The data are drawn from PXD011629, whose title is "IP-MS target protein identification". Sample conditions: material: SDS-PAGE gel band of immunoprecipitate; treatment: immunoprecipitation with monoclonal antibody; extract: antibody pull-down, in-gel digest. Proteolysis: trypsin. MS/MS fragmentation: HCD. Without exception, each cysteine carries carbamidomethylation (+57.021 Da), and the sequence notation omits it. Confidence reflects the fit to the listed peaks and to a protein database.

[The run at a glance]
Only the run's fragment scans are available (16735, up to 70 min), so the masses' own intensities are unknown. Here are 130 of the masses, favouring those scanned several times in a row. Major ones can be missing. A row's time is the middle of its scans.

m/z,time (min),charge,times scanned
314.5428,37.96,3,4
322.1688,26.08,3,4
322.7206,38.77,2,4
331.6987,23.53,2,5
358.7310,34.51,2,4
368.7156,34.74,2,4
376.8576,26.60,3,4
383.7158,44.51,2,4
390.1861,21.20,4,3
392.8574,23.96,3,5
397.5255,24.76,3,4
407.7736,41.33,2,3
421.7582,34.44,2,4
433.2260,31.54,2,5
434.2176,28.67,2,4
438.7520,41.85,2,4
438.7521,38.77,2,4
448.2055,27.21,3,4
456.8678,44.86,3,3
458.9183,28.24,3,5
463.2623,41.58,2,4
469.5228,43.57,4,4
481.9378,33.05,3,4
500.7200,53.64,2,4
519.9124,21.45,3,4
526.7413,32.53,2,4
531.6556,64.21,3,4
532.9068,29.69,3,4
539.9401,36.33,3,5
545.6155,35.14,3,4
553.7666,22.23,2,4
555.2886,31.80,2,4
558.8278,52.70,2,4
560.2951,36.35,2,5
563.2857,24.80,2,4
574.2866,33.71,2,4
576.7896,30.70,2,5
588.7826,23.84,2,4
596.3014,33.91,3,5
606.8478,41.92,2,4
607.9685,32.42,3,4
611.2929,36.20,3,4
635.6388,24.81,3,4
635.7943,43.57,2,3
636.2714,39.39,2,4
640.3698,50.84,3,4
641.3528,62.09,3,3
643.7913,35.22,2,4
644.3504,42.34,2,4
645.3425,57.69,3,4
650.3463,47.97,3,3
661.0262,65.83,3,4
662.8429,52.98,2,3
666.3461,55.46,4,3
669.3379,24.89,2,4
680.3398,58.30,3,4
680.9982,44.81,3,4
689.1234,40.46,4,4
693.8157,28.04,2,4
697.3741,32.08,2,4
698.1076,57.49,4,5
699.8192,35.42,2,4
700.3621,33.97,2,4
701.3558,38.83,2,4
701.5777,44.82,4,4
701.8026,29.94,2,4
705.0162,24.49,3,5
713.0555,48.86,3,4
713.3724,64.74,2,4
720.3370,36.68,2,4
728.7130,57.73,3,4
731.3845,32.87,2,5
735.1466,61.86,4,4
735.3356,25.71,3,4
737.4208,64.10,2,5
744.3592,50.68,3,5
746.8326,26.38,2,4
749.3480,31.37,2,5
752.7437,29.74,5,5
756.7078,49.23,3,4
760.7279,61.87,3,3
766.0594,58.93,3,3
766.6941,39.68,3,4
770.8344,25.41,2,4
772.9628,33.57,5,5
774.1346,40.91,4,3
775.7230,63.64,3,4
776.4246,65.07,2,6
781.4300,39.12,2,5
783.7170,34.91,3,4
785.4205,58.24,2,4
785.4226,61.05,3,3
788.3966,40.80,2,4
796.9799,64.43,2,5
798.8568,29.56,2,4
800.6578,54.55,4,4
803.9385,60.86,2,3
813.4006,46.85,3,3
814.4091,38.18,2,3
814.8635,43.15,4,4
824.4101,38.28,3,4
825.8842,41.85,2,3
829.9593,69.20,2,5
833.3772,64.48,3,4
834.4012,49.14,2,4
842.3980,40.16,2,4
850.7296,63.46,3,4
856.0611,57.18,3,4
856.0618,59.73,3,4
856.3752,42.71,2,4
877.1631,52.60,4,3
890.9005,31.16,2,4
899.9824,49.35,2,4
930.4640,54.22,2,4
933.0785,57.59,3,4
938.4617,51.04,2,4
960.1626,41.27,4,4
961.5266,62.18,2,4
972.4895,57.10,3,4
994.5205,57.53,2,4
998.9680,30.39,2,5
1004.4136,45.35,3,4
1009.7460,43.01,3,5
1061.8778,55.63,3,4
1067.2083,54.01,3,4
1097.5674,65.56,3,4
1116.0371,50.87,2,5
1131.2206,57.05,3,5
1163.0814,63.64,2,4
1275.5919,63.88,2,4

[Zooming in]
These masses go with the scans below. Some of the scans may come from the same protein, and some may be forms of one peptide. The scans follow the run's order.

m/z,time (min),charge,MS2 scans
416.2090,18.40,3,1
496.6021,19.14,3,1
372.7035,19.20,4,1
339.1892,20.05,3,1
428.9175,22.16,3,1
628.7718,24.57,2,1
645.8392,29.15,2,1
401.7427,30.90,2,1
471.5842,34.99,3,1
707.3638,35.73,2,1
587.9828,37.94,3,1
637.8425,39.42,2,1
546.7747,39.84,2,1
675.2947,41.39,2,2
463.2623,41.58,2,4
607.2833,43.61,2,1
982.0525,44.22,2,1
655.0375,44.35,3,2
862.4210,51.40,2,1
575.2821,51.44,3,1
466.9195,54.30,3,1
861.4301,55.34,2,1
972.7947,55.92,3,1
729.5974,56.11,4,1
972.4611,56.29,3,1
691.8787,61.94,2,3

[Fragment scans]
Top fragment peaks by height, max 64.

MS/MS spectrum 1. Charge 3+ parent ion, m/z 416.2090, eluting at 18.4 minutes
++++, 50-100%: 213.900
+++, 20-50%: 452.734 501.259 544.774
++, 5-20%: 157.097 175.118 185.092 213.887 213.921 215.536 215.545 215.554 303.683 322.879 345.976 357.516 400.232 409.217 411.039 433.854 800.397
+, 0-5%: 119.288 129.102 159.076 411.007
Fragment assignments: 175.118: y1; 400.232: y3; 409.217: y7(2+); 452.734: y8(2+); 501.259: y9(2+); 544.774: y10(2+); 159.076: b2; 800.397: y7-NH3
Rank 1: GTSPSSSSRPQR
Certainty: 99%
Alternatives: none
Source protein: Nuclear pore complex protein Nup93 (NUP93, Q8N1F7, Homo sapiens)

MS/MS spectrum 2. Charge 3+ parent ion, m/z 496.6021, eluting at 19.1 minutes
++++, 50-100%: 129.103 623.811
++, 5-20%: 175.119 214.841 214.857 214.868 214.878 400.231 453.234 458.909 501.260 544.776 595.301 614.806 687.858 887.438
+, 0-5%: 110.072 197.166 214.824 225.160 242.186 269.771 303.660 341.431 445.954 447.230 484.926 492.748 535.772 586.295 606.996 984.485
Against scan 1, this peptide measures about 241.18 Da heavier. Shared peaks include that scan's y1, y3, y9(2+) and y10(2+).
Fragment assignments: 175.119: y1; 400.231: y3; 501.260: y9(2+); 544.776: y10(2+); 595.301: y11(2+); 623.811: y12(2+); 687.858: y13(2+); 458.909: y13(3+); 242.186: b2; 887.438: y8-NH3; 984.485: y9-NH3; 492.748: y9-NH3(2+); 535.772: y10-H2O(2+); 586.295: y11-H2O(2+); 614.806: y12-H2O(2+); 225.160: b2-NH3
Rank 1: LKGTSPSSSSRPQR
Certainty: 99%
Alternatives: none
Source protein: Nuclear pore complex protein Nup93 (NUP93, Q8N1F7, Homo sapiens)

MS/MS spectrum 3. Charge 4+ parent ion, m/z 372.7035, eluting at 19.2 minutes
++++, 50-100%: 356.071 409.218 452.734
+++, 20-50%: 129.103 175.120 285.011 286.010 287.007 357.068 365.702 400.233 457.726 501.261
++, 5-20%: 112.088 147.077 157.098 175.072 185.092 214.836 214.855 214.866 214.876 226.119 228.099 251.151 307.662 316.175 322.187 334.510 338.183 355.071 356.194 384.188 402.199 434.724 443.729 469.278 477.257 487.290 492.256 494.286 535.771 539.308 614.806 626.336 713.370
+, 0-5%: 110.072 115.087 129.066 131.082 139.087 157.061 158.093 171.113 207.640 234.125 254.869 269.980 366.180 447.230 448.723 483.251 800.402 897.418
Same neutral mass as scan 2, at another charge and at about the same time. The peaks in common include that scan's y1, y3 and y9(2+).
Fragment assignments: 175.120: y1; 400.233: y3; 322.187: y5(2+); 365.702: y6(2+); 409.218: y7(2+); 452.734: y8(2+); 501.261: y9(2+); 334.510: y9(3+); 487.290: b5; 158.093: y1-NH3; 539.308: y4-NH3; 626.336: y5-NH3; 713.370: y6-NH3; 800.402: y7-NH3; 443.729: y8-H2O(2+); 492.256: y9-H2O(2+); 535.771: y10-H2O(2+); 614.806: y12-H2O(2+); 469.278: b5-H2O; 147.077: internal SS-CO; 157.061: internal SS-H2O; 157.098: internal SP-CO; 175.072: internal SS; 185.092: internal SP; 226.119: internal PQ; 112.088: immonium R-NH3
Rank 1: LKGTSPSSSSRPQR
Certainty: 98%
Alternatives: none
Source protein: Nuclear pore complex protein Nup93 (NUP93, Q8N1F7, Homo sapiens)

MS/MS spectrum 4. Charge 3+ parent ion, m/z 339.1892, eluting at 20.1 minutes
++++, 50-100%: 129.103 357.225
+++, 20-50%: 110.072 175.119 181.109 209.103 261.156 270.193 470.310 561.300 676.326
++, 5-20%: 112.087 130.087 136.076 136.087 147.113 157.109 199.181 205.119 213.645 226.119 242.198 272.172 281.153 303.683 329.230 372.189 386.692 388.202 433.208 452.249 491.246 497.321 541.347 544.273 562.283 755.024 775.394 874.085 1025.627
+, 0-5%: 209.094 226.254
Fragment assignments: 147.113: y1; 261.156: y2; 491.246: y4; 562.283: y5; 270.193: b2; 357.225: b3; 129.103: y1-H2O; 130.087: y1-NH3; 372.189: y3-H2O; 544.273: y5-H2O; 242.198: a2; 329.230: a3; 112.087: immonium R-NH3
Rank 1: RLSPATENK
Certainty: 99%
Alternatives: none
Source protein: Nuclear pore complex protein Nup93 (NUP93, Q8N1F7, Homo sapiens) (or a close relative)

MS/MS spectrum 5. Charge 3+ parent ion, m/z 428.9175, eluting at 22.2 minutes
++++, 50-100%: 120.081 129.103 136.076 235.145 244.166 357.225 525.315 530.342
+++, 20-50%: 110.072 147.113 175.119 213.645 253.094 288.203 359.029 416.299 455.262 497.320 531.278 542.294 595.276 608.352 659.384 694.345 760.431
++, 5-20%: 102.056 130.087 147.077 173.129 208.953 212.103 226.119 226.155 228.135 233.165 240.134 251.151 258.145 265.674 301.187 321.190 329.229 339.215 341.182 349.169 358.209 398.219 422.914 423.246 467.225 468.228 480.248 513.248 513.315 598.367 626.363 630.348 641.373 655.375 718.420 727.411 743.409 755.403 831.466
Relative to scan 4, the neutral mass is about 269.18 Da heavier. Shared peaks include scan 4's b3. Moved by the same mass: that scan's y1 to 416.299 (y3 here), y2 to 530.342 (y4 here), y4 to 760.431 (y6 here), y5 to 831.466 (y7 here).
Fragment assignments: 175.119: y1; 288.203: y2; 416.299: y3; 530.342: y4; 265.674: y4(2+); 659.384: y5; 760.431: y6; 831.466: y7; 357.225: b3; 525.315: b5; 626.363: b6; 755.403: b7; 513.315: y4-NH3; 641.373: y5-H2O; 321.190: y5-H2O(2+); 743.409: y6-NH3; 339.215: b3-H2O; 608.352: b6-H2O; 329.229: a3; 497.320: a5; 598.367: a6; 727.411: a7; 422.914: parent-H2O(3+); 423.246: parent-NH3(3+); 102.056: immonium E
Rank 1: RLSPATENKLR
Certainty: 99%
Alternatives: none
Source protein: Nuclear pore complex protein Nup93 (NUP93, Q8N1F7, Homo sapiens) (or a close relative)

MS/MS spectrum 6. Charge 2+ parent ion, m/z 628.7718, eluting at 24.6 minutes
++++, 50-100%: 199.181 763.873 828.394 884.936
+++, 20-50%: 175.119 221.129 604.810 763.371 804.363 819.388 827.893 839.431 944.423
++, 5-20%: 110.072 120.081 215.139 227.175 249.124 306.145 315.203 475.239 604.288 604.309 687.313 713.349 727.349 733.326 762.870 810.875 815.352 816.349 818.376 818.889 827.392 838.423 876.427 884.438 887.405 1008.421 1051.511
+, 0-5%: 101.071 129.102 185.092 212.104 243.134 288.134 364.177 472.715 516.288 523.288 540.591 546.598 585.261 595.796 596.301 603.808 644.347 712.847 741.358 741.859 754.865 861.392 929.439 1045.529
Fragment assignments: 175.119: y1; 475.239: y3; 604.288: y4; 733.326: y5; 804.363: y6; 1008.421: y8; 249.124: b2; 306.145: b3; 887.405: y7-CH4SO; 944.423: y8-CH4SO; 288.134: b3-H2O; 221.129: a2; 110.072: immonium H; 120.081: immonium F
Rank 1: TFGM(ox)AEEYHR
Certainty: 99%
Alternatives: none
Source protein: Nuclear pore complex protein Nup93 (NUP93, Q8N1F7, Homo sapiens)

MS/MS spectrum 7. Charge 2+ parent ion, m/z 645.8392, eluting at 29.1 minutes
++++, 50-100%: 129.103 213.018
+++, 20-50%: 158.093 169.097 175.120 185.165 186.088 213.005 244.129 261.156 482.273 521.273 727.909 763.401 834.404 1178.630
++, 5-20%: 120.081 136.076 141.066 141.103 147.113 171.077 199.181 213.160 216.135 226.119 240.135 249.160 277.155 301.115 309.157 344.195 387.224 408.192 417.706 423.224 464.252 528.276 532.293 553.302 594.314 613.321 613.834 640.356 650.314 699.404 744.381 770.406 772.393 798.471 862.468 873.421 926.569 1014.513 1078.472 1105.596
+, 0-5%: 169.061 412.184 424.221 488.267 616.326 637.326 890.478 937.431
Fragment assignments: 147.113: y1; 261.156: y2; 408.192: y3; 521.273: y4; 650.314: y5; 763.401: y6; 862.468: y7; 1105.596: y9; 553.302: y9(2+); 186.088: b2; 301.115: b3; 528.276: b5; 770.406: b7; 129.103: y1-H2O; 244.129: y2-NH3; 344.195: y3-CH4SO; 699.404: y6-CH4SO; 798.471: y7-CH4SO; 423.224: y7-NH3(2+); 926.569: y8-CH4SO; 169.061: b2-NH3; 412.184: b4-NH3; 158.093: a2; 637.326: parent-NH3(2+)
Rank 1: NADKVLELM(ox)NK
Certainty: 99%
Alternatives: none
Source protein: Nuclear pore complex protein Nup93 (NUP93, Q8N1F7, Homo sapiens) (or a close relative)

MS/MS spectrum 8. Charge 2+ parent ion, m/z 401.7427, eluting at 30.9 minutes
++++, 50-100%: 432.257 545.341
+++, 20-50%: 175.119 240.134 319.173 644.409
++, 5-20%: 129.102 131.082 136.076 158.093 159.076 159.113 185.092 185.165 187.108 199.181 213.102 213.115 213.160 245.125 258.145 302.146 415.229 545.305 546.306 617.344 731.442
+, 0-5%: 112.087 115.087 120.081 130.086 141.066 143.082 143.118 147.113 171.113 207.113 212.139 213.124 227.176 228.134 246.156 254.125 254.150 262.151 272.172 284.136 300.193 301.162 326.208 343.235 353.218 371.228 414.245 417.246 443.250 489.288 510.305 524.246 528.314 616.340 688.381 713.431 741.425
Fragment assignments: 175.119: y1; 262.151: y2; 319.173: y3; 432.257: y4; 545.341: y5; 644.409: y6; 731.442: y7; 159.076: b2; 258.145: b3; 371.228: b4; 158.093: y1-NH3; 245.125: y2-NH3; 301.162: y3-H2O; 302.146: y3-NH3; 414.245: y4-H2O; 415.229: y4-NH3; 528.314: y5-NH3; 713.431: y7-H2O; 141.066: b2-H2O; 240.134: b3-H2O; 353.218: b4-H2O; 131.082: a2; 343.235: a4; 143.118: internal LG-CO; 159.113: internal SV-CO; 171.113: internal LG; 185.165: internal VL-CO; 187.108: internal SV; 199.181: internal LL-CO; 213.160: internal VL; 227.176: internal LL; 300.193: internal SVL; 112.087: immonium R-NH3
Rank 1: ASVLLGSR
Certainty: 99%
Alternatives: none
Source protein: Nuclear pore complex protein Nup93 (NUP93, Q8N1F7, Homo sapiens)

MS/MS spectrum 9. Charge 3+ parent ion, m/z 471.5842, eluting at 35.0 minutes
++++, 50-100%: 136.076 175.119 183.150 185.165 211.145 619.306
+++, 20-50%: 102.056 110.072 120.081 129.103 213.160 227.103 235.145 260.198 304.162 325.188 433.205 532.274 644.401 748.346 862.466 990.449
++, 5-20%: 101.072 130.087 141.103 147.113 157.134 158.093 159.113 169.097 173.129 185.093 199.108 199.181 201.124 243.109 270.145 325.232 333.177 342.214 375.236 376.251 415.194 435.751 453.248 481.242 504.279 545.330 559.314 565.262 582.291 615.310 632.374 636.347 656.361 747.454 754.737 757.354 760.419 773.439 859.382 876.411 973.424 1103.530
Fragment assignments: 175.119: y1; 304.162: y2; 433.205: y3; 532.274: y4; 619.306: y5; 748.346: y6; 876.411: y7; 990.449: y8; 1103.530: y9; 213.160: b2; 158.093: y1-NH3; 415.194: y3-H2O; 859.382: y7-NH3; 973.424: y8-NH3; 185.165: a2; 325.188: internal PLN; 453.248: internal PLNQ; 582.291: internal PLNQE; 101.072: immonium Q; 102.056: immonium E
Rank 1: LVPLNQESVEER
Certainty: 99%
Alternatives: none
Source protein: Nuclear pore complex protein Nup93 (NUP93, Q8N1F7, Homo sapiens)

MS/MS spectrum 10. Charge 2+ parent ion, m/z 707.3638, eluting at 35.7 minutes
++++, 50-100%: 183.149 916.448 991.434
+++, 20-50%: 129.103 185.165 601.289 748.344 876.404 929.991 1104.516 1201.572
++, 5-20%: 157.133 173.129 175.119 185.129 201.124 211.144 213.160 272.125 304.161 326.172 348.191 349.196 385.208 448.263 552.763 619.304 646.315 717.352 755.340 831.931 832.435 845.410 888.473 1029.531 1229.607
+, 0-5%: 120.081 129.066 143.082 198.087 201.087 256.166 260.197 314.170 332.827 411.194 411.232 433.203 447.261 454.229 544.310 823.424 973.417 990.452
Against scan 9, this peptide measures about 0.98 Da heavier. Recurring here: that scan's b2, y1, y2, y3, y5, y6 and y7. Shifted by that mass: scan 9's y8 to 991.434, y9 to 1104.516.
Fragment assignments: 175.119: y1; 304.161: y2; 433.203: y3; 619.304: y5; 748.344: y6; 876.404: y7; 991.434: y8; 1104.516: y9; 552.763: y9(2+); 1201.572: y10; 601.289: y10(2+); 213.160: b2; 973.417: y8-H2O; 185.165: a2; 183.149: internal PL-CO; 211.144: internal PL; 326.172: internal PLN(deam); 454.229: internal PLN(deam)Q
Rank 1: LVPLN(deam)QESVEER
Certainty: 99%
Alternatives: none
Source protein: Nuclear pore complex protein Nup93 (NUP93, Q8N1F7, Homo sapiens)

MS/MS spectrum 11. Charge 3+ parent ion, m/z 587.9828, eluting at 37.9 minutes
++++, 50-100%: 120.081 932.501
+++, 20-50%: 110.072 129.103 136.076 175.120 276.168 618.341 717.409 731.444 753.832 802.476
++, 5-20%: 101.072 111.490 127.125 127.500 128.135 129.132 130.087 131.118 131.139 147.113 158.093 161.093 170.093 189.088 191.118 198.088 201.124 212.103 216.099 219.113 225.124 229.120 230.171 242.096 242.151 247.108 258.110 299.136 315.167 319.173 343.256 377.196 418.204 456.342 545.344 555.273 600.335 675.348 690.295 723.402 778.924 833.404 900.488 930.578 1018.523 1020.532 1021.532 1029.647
Against scan 8, the neutral mass is about 959.46 Da heavier. Recurring here: scan 8's y1, y3, y5 and y7.
Fragment assignments: 175.120: y1; 319.173: y3; 545.344: y5; 731.444: y7; 802.476: y8; 930.578: y9; 1029.647: y10; 723.402: y14(2+); 189.088: b2; 158.093: y1-NH3; 778.924: y15-NH3(2+); 299.136: b3-H2O; 161.093: a2; 101.072: immonium Q
Rank 1: TSQETADVKASVLLGSR
Certainty: 99%
Alternatives: none
Source protein: Nuclear pore complex protein Nup93 (NUP93, Q8N1F7, Homo sapiens)

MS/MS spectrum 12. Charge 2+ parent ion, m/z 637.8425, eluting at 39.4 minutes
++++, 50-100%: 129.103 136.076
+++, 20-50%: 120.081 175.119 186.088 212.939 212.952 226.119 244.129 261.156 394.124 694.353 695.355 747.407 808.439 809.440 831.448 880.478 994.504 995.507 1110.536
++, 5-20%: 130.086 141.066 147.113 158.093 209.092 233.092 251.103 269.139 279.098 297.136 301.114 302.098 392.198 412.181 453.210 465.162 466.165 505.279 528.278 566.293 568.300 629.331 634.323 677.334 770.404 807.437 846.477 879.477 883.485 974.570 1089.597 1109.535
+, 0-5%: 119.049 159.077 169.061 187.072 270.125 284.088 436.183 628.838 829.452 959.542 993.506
Against scan 7, the neutral mass is about 15.99 Da lighter. Shared peaks include that scan's b2, b3, b5, b7, y1 and y2. Moved by the same mass: scan 7's y3 to 392.198, y4 to 505.279, y5 to 634.323, y6 to 747.407, y7 to 846.477.
Fragment assignments: 147.113: y1; 261.156: y2; 392.198: y3; 505.279: y4; 634.323: y5; 747.407: y6; 846.477: y7; 974.570: y8; 1089.597: y9; 186.088: b2; 301.114: b3; 528.278: b5; 770.404: b7; 883.485: b8; 129.103: y1-H2O; 130.086: y1-NH3; 244.129: y2-NH3; 829.452: y7-NH3; 169.061: b2-NH3; 284.088: b3-NH3; 412.181: b4-NH3; 158.093: a2; 628.838: parent-H2O(2+); 629.331: parent-NH3(2+)
Rank 1: NADKVLELMNK
Certainty: 99%
Alternatives: none
Source protein: Nuclear pore complex protein Nup93 (NUP93, Q8N1F7, Homo sapiens) (or a close relative)
Probable co-eluting peptide: YDDAIQLYDR (2+), giving 175.119: y1; 279.098: b2; 394.124: b3; 453.210: y3; 465.162: b4; 566.293: y4; 694.353: y5; 807.437: y6; 993.506: y8

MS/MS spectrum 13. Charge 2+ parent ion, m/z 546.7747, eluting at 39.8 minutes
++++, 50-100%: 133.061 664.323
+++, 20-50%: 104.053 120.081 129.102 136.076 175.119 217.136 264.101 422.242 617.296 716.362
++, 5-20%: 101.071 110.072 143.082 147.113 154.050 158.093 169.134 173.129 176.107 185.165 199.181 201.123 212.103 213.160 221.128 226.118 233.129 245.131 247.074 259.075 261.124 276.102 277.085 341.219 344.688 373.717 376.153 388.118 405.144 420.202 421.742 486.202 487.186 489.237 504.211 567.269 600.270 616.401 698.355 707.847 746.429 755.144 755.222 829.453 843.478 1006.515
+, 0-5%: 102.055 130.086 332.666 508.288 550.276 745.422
Fragment assignments: 133.061: y1; 264.101: y2; 213.160: b2; 341.219: b3; 617.296: b5; 716.362: b6; 829.453: b7; 247.074: y2-NH3; 600.270: b5-NH3; 698.355: b6-H2O; 185.165: a2; 376.153: internal M(ox)EV; 405.144: internal QM(ox)E; 489.237: internal M(ox)EVL; 504.211: internal VQM(ox)E; 101.071: immonium Q; 102.055: immonium E; 104.053: immonium M
Rank 1: LVQM(ox)EVLMN
Certainty: 99%
Alternatives: none
Source protein: Nuclear pore complex protein Nup93 (NUP93, Q8N1F7, Homo sapiens) (or a close relative)

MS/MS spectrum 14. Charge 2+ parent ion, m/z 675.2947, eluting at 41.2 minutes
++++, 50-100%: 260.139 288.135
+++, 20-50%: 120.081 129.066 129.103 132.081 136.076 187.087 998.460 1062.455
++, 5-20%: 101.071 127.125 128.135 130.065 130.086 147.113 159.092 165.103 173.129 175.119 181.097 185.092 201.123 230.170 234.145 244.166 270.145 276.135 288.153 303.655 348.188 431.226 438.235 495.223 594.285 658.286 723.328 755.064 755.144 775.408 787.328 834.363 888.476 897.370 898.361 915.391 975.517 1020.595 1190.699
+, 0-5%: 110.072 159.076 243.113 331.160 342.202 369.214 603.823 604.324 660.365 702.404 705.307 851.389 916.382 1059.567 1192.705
Fragment assignments: 147.113: y1; 234.145: y2; 348.188: y3; 495.223: y4; 658.286: y5; 787.328: y6; 915.391: y7; 1062.455: y8; 288.135: b2; 129.103: y1-H2O; 130.086: y1-NH3; 331.160: y3-NH3; 431.226: y4-CH4SO; 594.285: y5-CH4SO; 723.328: y6-CH4SO; 851.389: y7-CH4SO; 897.370: y7-H2O; 898.361: y7-NH3; 998.460: y8-CH4SO; 260.139: a2; 276.135: internal FQ; 101.071: immonium Q; 120.081: immonium F; 136.076: immonium Y; 159.092: immonium W
Rank 1: TWFQEYM(ox)NSK
Certainty: 99%
Alternatives: none
Source protein: Nuclear pore complex protein Nup93 (NUP93, Q8N1F7, Homo sapiens)

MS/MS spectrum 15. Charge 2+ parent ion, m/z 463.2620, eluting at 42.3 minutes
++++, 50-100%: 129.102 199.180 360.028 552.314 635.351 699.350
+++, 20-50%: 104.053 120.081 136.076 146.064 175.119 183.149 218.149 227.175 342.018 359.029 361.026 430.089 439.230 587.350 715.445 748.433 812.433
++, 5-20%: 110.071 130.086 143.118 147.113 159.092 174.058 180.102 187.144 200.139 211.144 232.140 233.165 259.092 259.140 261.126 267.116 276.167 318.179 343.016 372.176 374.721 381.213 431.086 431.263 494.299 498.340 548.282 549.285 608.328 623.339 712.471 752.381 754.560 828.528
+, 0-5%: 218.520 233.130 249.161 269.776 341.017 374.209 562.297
Fragment assignments: 175.119: y1; 276.167: y2; 439.230: y3; 552.314: y4; 699.350: y5; 812.433: y6; 227.175: b2; 374.209: b3; 259.140: y2-NH3; 635.351: y5-CH4SO; 748.433: y6-CH4SO; 199.180: a2; 431.263: parent-CH4SO(2+); 104.053: immonium M; 136.076: immonium Y
Rank 1: LLM(ox)LYTR
Certainty: 99%
Alternatives: none
Source protein: Nuclear pore complex protein Nup93 (NUP93, Q8N1F7, Homo sapiens) (or a close relative)

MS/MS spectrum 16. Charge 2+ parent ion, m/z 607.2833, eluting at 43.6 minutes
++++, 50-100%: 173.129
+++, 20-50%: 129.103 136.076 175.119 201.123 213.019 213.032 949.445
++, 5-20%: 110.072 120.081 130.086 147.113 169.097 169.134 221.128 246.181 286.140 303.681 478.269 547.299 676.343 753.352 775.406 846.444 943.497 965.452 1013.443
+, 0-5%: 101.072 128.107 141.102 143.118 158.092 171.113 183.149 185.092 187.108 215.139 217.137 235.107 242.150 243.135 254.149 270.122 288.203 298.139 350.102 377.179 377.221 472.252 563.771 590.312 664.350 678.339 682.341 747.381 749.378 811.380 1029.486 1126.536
Fragment assignments: 147.113: y1; 246.181: y2; 377.221: y3; 478.269: y4; 664.350: y5; 811.380: y6; 1013.443: y8; 1126.536: y9; 563.771: y9(2+); 201.123: b2; 129.103: y1-H2O; 130.086: y1-NH3; 747.381: y6-CH4SO; 949.445: y8-CH4SO; 173.129: a2; 350.102: internal SDM(ox)
Rank 1: SISDM(ox)WTMVK
Certainty: 99%
Alternatives: none
Source protein: Nuclear pore complex protein Nup93 (NUP93, Q8N1F7, Homo sapiens)

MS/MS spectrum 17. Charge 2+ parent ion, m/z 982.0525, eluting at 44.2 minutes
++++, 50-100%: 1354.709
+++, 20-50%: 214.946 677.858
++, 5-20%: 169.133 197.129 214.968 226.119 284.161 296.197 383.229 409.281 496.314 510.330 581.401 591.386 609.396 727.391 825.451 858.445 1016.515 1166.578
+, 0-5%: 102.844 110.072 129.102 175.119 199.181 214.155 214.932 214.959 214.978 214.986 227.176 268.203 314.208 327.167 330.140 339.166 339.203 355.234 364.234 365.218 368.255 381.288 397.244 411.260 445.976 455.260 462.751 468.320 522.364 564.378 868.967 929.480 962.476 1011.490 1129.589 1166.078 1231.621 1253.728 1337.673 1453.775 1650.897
Fragment assignments: 175.119: y1; 858.445: y7; 929.480: y8; 1016.515: y9; 1129.589: y10; 1354.709: y12; 677.858: y12(2+); 1453.775: y13; 727.391: y13(2+); 825.451: y15(2+); 868.967: y16(2+); 227.176: b2; 314.208: b3; 411.260: b4; 510.330: b5; 609.396: b6; 1337.673: y12-NH3; 296.197: b3-H2O; 591.386: b6-H2O; 199.181: a2; 581.401: a6; 169.133: internal PV-CO; 197.129: internal PV; 226.119: internal PQ; 284.161: internal SPV; 330.140: internal QSN; 339.203: internal PQI; 383.229: internal SPVV; 397.244: internal LSPV
Rank 1: LLSPVVPQISAPQSNKER
Certainty: 99%
Alternatives: none
Source protein: Nuclear pore complex protein Nup93 (NUP93, Q8N1F7, Homo sapiens)

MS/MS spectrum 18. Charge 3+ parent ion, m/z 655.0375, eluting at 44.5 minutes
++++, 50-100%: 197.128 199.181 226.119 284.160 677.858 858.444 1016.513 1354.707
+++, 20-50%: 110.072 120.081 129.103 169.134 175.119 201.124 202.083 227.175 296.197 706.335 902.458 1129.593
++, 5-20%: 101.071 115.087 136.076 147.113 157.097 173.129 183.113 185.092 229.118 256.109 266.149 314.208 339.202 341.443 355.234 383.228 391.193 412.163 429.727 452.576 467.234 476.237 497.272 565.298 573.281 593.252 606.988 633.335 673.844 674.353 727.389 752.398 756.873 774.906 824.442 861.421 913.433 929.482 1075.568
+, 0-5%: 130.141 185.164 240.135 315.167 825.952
The same neutral mass as scan 17, in a different charge state and at about the same time. Recurring here: scan 17's y1, y7, y8, y9, y10, y12, y12(2+) and y13(2+).
Fragment assignments: 175.119: y1; 633.335: y5; 858.444: y7; 429.727: y7(2+); 929.482: y8; 1016.513: y9; 1129.593: y10; 565.298: y10(2+); 1354.707: y12; 677.858: y12(2+); 727.389: y13(2+); 227.175: b2; 314.208: b3; 296.197: b3-H2O; 199.181: a2; 157.097: internal SP-CO; 169.134: internal PV-CO; 173.129: internal LS-CO; 183.113: internal LS-H2O; 185.092: internal SP; 197.128: internal PV; 201.124: internal LS; 202.083: internal SN; 226.119: internal PQ; 266.149: internal SPV-H2O; 284.160: internal SPV; 339.202: internal PQI; 383.228: internal SPVV; 497.272: internal PQISA; 101.071: immonium Q
Rank 1: LLSPVVPQISAPQSNKER
Certainty: 99%
Alternatives: none
Source protein: Nuclear pore complex protein Nup93 (NUP93, Q8N1F7, Homo sapiens)

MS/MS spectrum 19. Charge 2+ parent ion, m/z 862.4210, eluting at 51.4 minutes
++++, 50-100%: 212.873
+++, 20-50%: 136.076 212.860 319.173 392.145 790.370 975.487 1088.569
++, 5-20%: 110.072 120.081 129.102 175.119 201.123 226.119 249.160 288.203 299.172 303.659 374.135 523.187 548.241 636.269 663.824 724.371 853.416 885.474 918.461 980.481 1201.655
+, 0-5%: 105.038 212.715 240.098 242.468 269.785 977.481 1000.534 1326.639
Fragment assignments: 175.119: y1; 319.173: y3; 548.241: y5; 790.370: y7; 918.461: y8; 975.487: y9; 1088.569: y10; 1201.655: y11; 724.371: y13(2+); 392.145: b3; 523.187: b4; 636.269: b5; 374.135: b3-H2O; 853.416: parent-H2O(2+); 120.081: immonium F
Rank 1: EFDMILGKLENDGSR
Certainty: 99%
Alternatives: none
Source protein: Nuclear pore complex protein Nup93 (NUP93, Q8N1F7, Homo sapiens)

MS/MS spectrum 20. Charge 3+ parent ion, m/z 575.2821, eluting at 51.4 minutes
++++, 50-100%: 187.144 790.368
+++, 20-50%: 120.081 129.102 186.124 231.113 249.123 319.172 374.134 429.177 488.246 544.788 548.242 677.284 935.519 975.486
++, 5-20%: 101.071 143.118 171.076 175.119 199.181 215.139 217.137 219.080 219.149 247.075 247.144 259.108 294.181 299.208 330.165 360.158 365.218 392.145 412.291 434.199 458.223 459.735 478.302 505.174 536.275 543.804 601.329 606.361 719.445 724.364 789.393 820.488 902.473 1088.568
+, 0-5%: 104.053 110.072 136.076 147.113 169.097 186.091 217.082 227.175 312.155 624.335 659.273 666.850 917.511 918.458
The same neutral mass as scan 19, in a different charge state and at about the same time. Shared peaks include scan 19's y1, y3, y5, y7, y8, y9, y10 and y13(2+).
Fragment assignments: 175.119: y1; 319.172: y3; 434.199: y4; 548.242: y5; 677.284: y6; 790.368: y7; 918.458: y8; 459.735: y8(2+); 975.486: y9; 488.246: y9(2+); 1088.568: y10; 544.788: y10(2+); 601.329: y11(2+); 666.850: y12(2+); 724.364: y13(2+); 392.145: b3; 659.273: y6-H2O; 536.275: y10-NH3(2+); 259.108: b2-H2O; 374.134: b3-H2O; 505.174: b4-H2O; 249.123: a2; 186.124: internal GK; 199.181: internal IL-CO; 219.080: internal DM-CO; 227.175: internal IL; 247.075: internal DM; 299.208: internal LGK; 360.158: internal DMI; 412.291: internal ILGK; 104.053: immonium M; 120.081: immonium F
Rank 1: EFDMILGKLENDGSR
Certainty: 99%
Alternatives: none
Source protein: Nuclear pore complex protein Nup93 (NUP93, Q8N1F7, Homo sapiens)

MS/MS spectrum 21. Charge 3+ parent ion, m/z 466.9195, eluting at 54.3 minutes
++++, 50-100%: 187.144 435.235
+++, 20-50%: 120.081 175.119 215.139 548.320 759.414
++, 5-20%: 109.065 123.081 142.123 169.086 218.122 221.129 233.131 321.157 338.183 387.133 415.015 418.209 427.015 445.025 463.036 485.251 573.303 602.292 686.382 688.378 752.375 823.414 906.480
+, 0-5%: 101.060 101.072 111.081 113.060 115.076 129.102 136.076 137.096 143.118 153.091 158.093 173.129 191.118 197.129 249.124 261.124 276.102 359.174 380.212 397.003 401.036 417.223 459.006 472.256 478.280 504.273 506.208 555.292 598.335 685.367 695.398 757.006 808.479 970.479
Fragment assignments: 175.119: y1; 338.183: y2; 435.235: y3; 218.122: y3(2+); 548.320: y4; 752.375: y6; 823.414: y7; 970.479: y8; 215.139: b2; 158.093: y1-NH3; 321.157: y2-NH3; 417.223: y3-H2O; 418.209: y3-NH3; 688.378: y6-CH4SO; 759.414: y7-CH4SO; 906.480: y8-CH4SO; 197.129: b2-H2O; 686.382: b7-H2O; 187.144: a2; 221.129: internal TF-CO; 233.131: internal PY-CO; 249.124: internal TF; 261.124: internal PY; 276.102: internal AGM(ox); 120.081: immonium F; 136.076: immonium Y
Rank 1: TLITFAGM(ox)IPYR
Certainty: 99%
Alternatives: none
Source protein: Nuclear pore complex protein Nup93 (NUP93, Q8N1F7, Homo sapiens)

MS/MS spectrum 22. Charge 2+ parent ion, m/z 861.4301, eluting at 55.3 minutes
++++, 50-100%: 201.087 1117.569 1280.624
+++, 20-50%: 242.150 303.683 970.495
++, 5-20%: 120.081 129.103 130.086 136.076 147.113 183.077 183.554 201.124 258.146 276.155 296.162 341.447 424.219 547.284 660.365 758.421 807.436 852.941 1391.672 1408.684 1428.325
Fragment assignments: 147.113: y1; 276.155: y2; 547.284: y4; 660.365: y5; 807.436: y6; 970.495: y7; 1117.569: y8; 1280.624: y9; 1408.684: y10; 201.087: b2; 129.103: y1-H2O; 130.086: y1-NH3; 258.146: y2-H2O; 1391.672: y10-NH3; 183.077: b2-H2O; 296.162: b3-H2O; 424.219: b4-H2O; 242.150: internal LQ; 120.081: immonium F; 136.076: immonium Y
Rank 1: EALQYFYFLRDEK
Certainty: 99%
Alternatives: none
Source protein: Nuclear pore complex protein Nup93 (NUP93, Q8N1F7, Homo sapiens)

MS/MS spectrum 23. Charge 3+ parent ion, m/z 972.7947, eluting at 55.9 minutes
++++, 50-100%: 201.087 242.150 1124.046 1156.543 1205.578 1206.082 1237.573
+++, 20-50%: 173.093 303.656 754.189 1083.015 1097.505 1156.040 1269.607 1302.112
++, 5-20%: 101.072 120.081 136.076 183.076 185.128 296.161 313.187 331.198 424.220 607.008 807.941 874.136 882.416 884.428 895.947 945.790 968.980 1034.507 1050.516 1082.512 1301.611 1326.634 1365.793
Fragment assignments: 882.416: y7; 1097.505: y9; 1082.512: y17(2+); 1156.040: y18(2+); 1237.573: y19(2+); 1301.611: y20(2+); 201.087: b2; 1050.516: y17-CH4SO(2+); 1124.046: y18-CH4SO(2+); 1205.578: y19-CH4SO(2+); 1269.607: y20-CH4SO(2+); 183.076: b2-H2O; 296.161: b3-H2O; 424.220: b4-H2O; 173.093: a2; 313.187: internal ALQ; 101.072: immonium Q; 120.081: immonium F; 136.076: immonium Y; 1083.015: y17(2+) M+1; 1156.543: y18(2+) M+1; 1206.082: y19-CH4SO(2+) M+1; 1302.112: y20(2+) M+1
Rank 1: EALQYFYFLRDEKDSQGENM(ox)FLR at M+1
Certainty: 90%
Alternatives: none
Source protein: Nuclear pore complex protein Nup93 (NUP93, Q8N1F7, Homo sapiens)

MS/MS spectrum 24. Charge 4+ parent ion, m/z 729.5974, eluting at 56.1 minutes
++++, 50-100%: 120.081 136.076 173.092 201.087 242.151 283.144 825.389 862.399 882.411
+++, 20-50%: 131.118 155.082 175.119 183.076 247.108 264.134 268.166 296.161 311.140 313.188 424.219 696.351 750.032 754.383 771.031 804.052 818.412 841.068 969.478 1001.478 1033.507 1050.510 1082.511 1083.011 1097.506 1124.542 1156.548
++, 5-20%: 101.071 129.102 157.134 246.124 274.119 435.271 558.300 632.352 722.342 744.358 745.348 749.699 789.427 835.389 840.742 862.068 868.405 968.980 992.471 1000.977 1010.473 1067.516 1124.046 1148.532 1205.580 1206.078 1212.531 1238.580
Fragment assignments: 175.119: y1; 435.271: y3; 696.351: y5; 825.389: y6; 882.411: y7; 1010.473: y8; 1097.506: y9; 1212.531: y10; 1000.977: y16(2+); 1082.511: y17(2+); 771.031: y18(3+); 201.087: b2; 283.144: y4-NH3(2+); 632.352: y5-CH4SO; 818.412: y7-CH4SO; 992.471: y8-H2O; 1033.507: y9-CH4SO; 1148.532: y10-CH4SO; 968.980: y16-CH4SO(2+); 1050.510: y17-CH4SO(2+); 183.076: b2-H2O; 296.161: b3-H2O; 424.219: b4-H2O; 173.092: a2; 242.151: internal LQ; 311.140: internal YF; 313.188: internal ALQ; 101.071: immonium Q; 120.081: immonium F; 136.076: immonium Y; 1001.478: y16(2+) M+1; 1083.011: y17(2+) M+1
Rank 1: EALQYFYFLRDEKDSQGENM(ox)FLR
Certainty: 99%
Alternatives: none
Source protein: Nuclear pore complex protein Nup93 (NUP93, Q8N1F7, Homo sapiens)

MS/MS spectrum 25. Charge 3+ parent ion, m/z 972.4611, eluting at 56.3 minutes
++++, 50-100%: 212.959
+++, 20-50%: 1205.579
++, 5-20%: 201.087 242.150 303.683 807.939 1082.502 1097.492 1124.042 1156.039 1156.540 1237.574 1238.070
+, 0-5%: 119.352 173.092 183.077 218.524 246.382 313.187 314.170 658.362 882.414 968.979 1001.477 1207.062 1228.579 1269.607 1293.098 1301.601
The same neutral mass as scan 24, in a different charge state and at about the same time. Shared peaks include scan 24's b2, y7, y9 and y17(2+).
Fragment assignments: 882.414: y7; 1097.492: y9; 1082.502: y17(2+); 1156.039: y18(2+); 1237.574: y19(2+); 1301.601: y20(2+); 201.087: b2; 314.170: b3; 1124.042: y18-CH4SO(2+); 1205.579: y19-CH4SO(2+); 1228.579: y19-H2O(2+); 1269.607: y20-CH4SO(2+); 1293.098: y20-NH3(2+); 183.077: b2-H2O; 173.092: a2; 313.187: internal ALQ; 1156.540: y18(2+) M+1; 1238.070: y19(2+) M+1
Rank 1: EALQYFYFLRDEKDSQGENM(ox)FLR
Certainty: 90%
Alternatives: none
Source protein: Nuclear pore complex protein Nup93 (NUP93, Q8N1F7, Homo sapiens)

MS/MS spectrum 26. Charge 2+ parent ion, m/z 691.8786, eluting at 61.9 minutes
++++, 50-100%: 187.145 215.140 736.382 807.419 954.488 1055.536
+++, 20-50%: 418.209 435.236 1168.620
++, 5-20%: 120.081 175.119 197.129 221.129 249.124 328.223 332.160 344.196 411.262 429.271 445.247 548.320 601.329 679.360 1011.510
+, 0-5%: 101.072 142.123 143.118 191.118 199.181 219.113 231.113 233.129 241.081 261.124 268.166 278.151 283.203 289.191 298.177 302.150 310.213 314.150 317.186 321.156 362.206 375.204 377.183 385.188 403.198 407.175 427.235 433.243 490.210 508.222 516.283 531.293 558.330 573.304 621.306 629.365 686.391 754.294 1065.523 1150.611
Relative to scan 21, this peptide measures about 15.99 Da lighter. Recurring here: that scan's b2, y1, y3 and y4. Moved by the same mass: that scan's y6 to 736.382, y7 to 807.419, y8 to 954.488.
Fragment assignments: 175.119: y1; 435.236: y3; 548.320: y4; 679.360: y5; 736.382: y6; 807.419: y7; 954.488: y8; 1055.536: y9; 1168.620: y10; 215.140: b2; 328.223: b3; 429.271: b4; 321.156: y2-NH3; 418.209: y3-NH3; 531.293: y4-NH3; 1150.611: y10-H2O; 197.129: b2-H2O; 310.213: b3-H2O; 411.262: b4-H2O; 558.330: b5-H2O; 629.365: b6-H2O; 686.391: b7-H2O; 187.145: a2; 191.118: internal FA-CO; 219.113: internal FA; 221.129: internal TF-CO; 231.113: internal TF-H2O; 233.129: internal PY-CO; 249.124: internal TF; 261.124: internal PY; 344.196: internal ITF-H2O; 362.206: internal ITF; 377.183: internal TFAG; 407.175: internal FAGM; 433.243: internal ITFA; 120.081: immonium F
Rank 1: TLITFAGMIPYR
Certainty: 99%
Alternatives: none
Source protein: Nuclear pore complex protein Nup93 (NUP93, Q8N1F7, Homo sapiens)

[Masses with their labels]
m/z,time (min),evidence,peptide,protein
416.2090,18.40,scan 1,GTSPSSSSRPQR,NUP93
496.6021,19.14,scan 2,LKGTSPSSSSRPQR,NUP93
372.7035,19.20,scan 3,LKGTSPSSSSRPQR,NUP93
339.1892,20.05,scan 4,RLSPATENK,NUP93 (or a close relative)
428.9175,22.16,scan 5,RLSPATENKLR,NUP93 (or a close relative)
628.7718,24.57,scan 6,TFGM(ox)AEEYHR,NUP93
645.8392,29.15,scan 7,NADKVLELM(ox)NK,NUP93 (or a close relative)
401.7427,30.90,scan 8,ASVLLGSR,NUP93
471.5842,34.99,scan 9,LVPLNQESVEER,NUP93
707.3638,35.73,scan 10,LVPLN(deam)QESVEER,NUP93
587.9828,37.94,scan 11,TSQETADVKASVLLGSR,NUP93
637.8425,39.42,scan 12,NADKVLELMNK,NUP93 (or a close relative)
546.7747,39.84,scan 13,LVQM(ox)EVLMN,NUP93 (or a close relative)
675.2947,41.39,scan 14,TWFQEYM(ox)NSK,NUP93
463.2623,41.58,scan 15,LLM(ox)LYTR,NUP93 (or a close relative)
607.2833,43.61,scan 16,SISDM(ox)WTMVK,NUP93
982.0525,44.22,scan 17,LLSPVVPQISAPQSNKER,NUP93
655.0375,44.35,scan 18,LLSPVVPQISAPQSNKER,NUP93
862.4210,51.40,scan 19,EFDMILGKLENDGSR,NUP93
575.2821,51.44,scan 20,EFDMILGKLENDGSR,NUP93
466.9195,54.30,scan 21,TLITFAGM(ox)IPYR,NUP93
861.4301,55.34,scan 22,EALQYFYFLRDEK,NUP93
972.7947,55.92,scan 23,EALQYFYFLRDEKDSQGENM(ox)FLR at M+1,NUP93
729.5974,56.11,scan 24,EALQYFYFLRDEKDSQGENM(ox)FLR,NUP93
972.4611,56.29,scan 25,EALQYFYFLRDEKDSQGENM(ox)FLR,NUP93
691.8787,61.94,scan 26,TLITFAGMIPYR,NUP93

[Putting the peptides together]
- Scans 1, 2, 3, 4, 5, 6, 7, 8, 9, 10, 11, 12, 13, 14, 15, 16, 17, 18, 19, 20, 21, 22, 23, 24, 25 and 26: 18 peptides of Nuclear pore complex protein Nup93 (NUP93, Q8N1F7, Homo sapiens). These scans cover residues 51-67, 121-130, 219-228, 350-359, 362-372, 531-537, 546-568, 579-593, 634-662, 719-730, 763-776, 791-802 and 811-819 of its 819 residues. 5 of the peptides could also come from a close relative.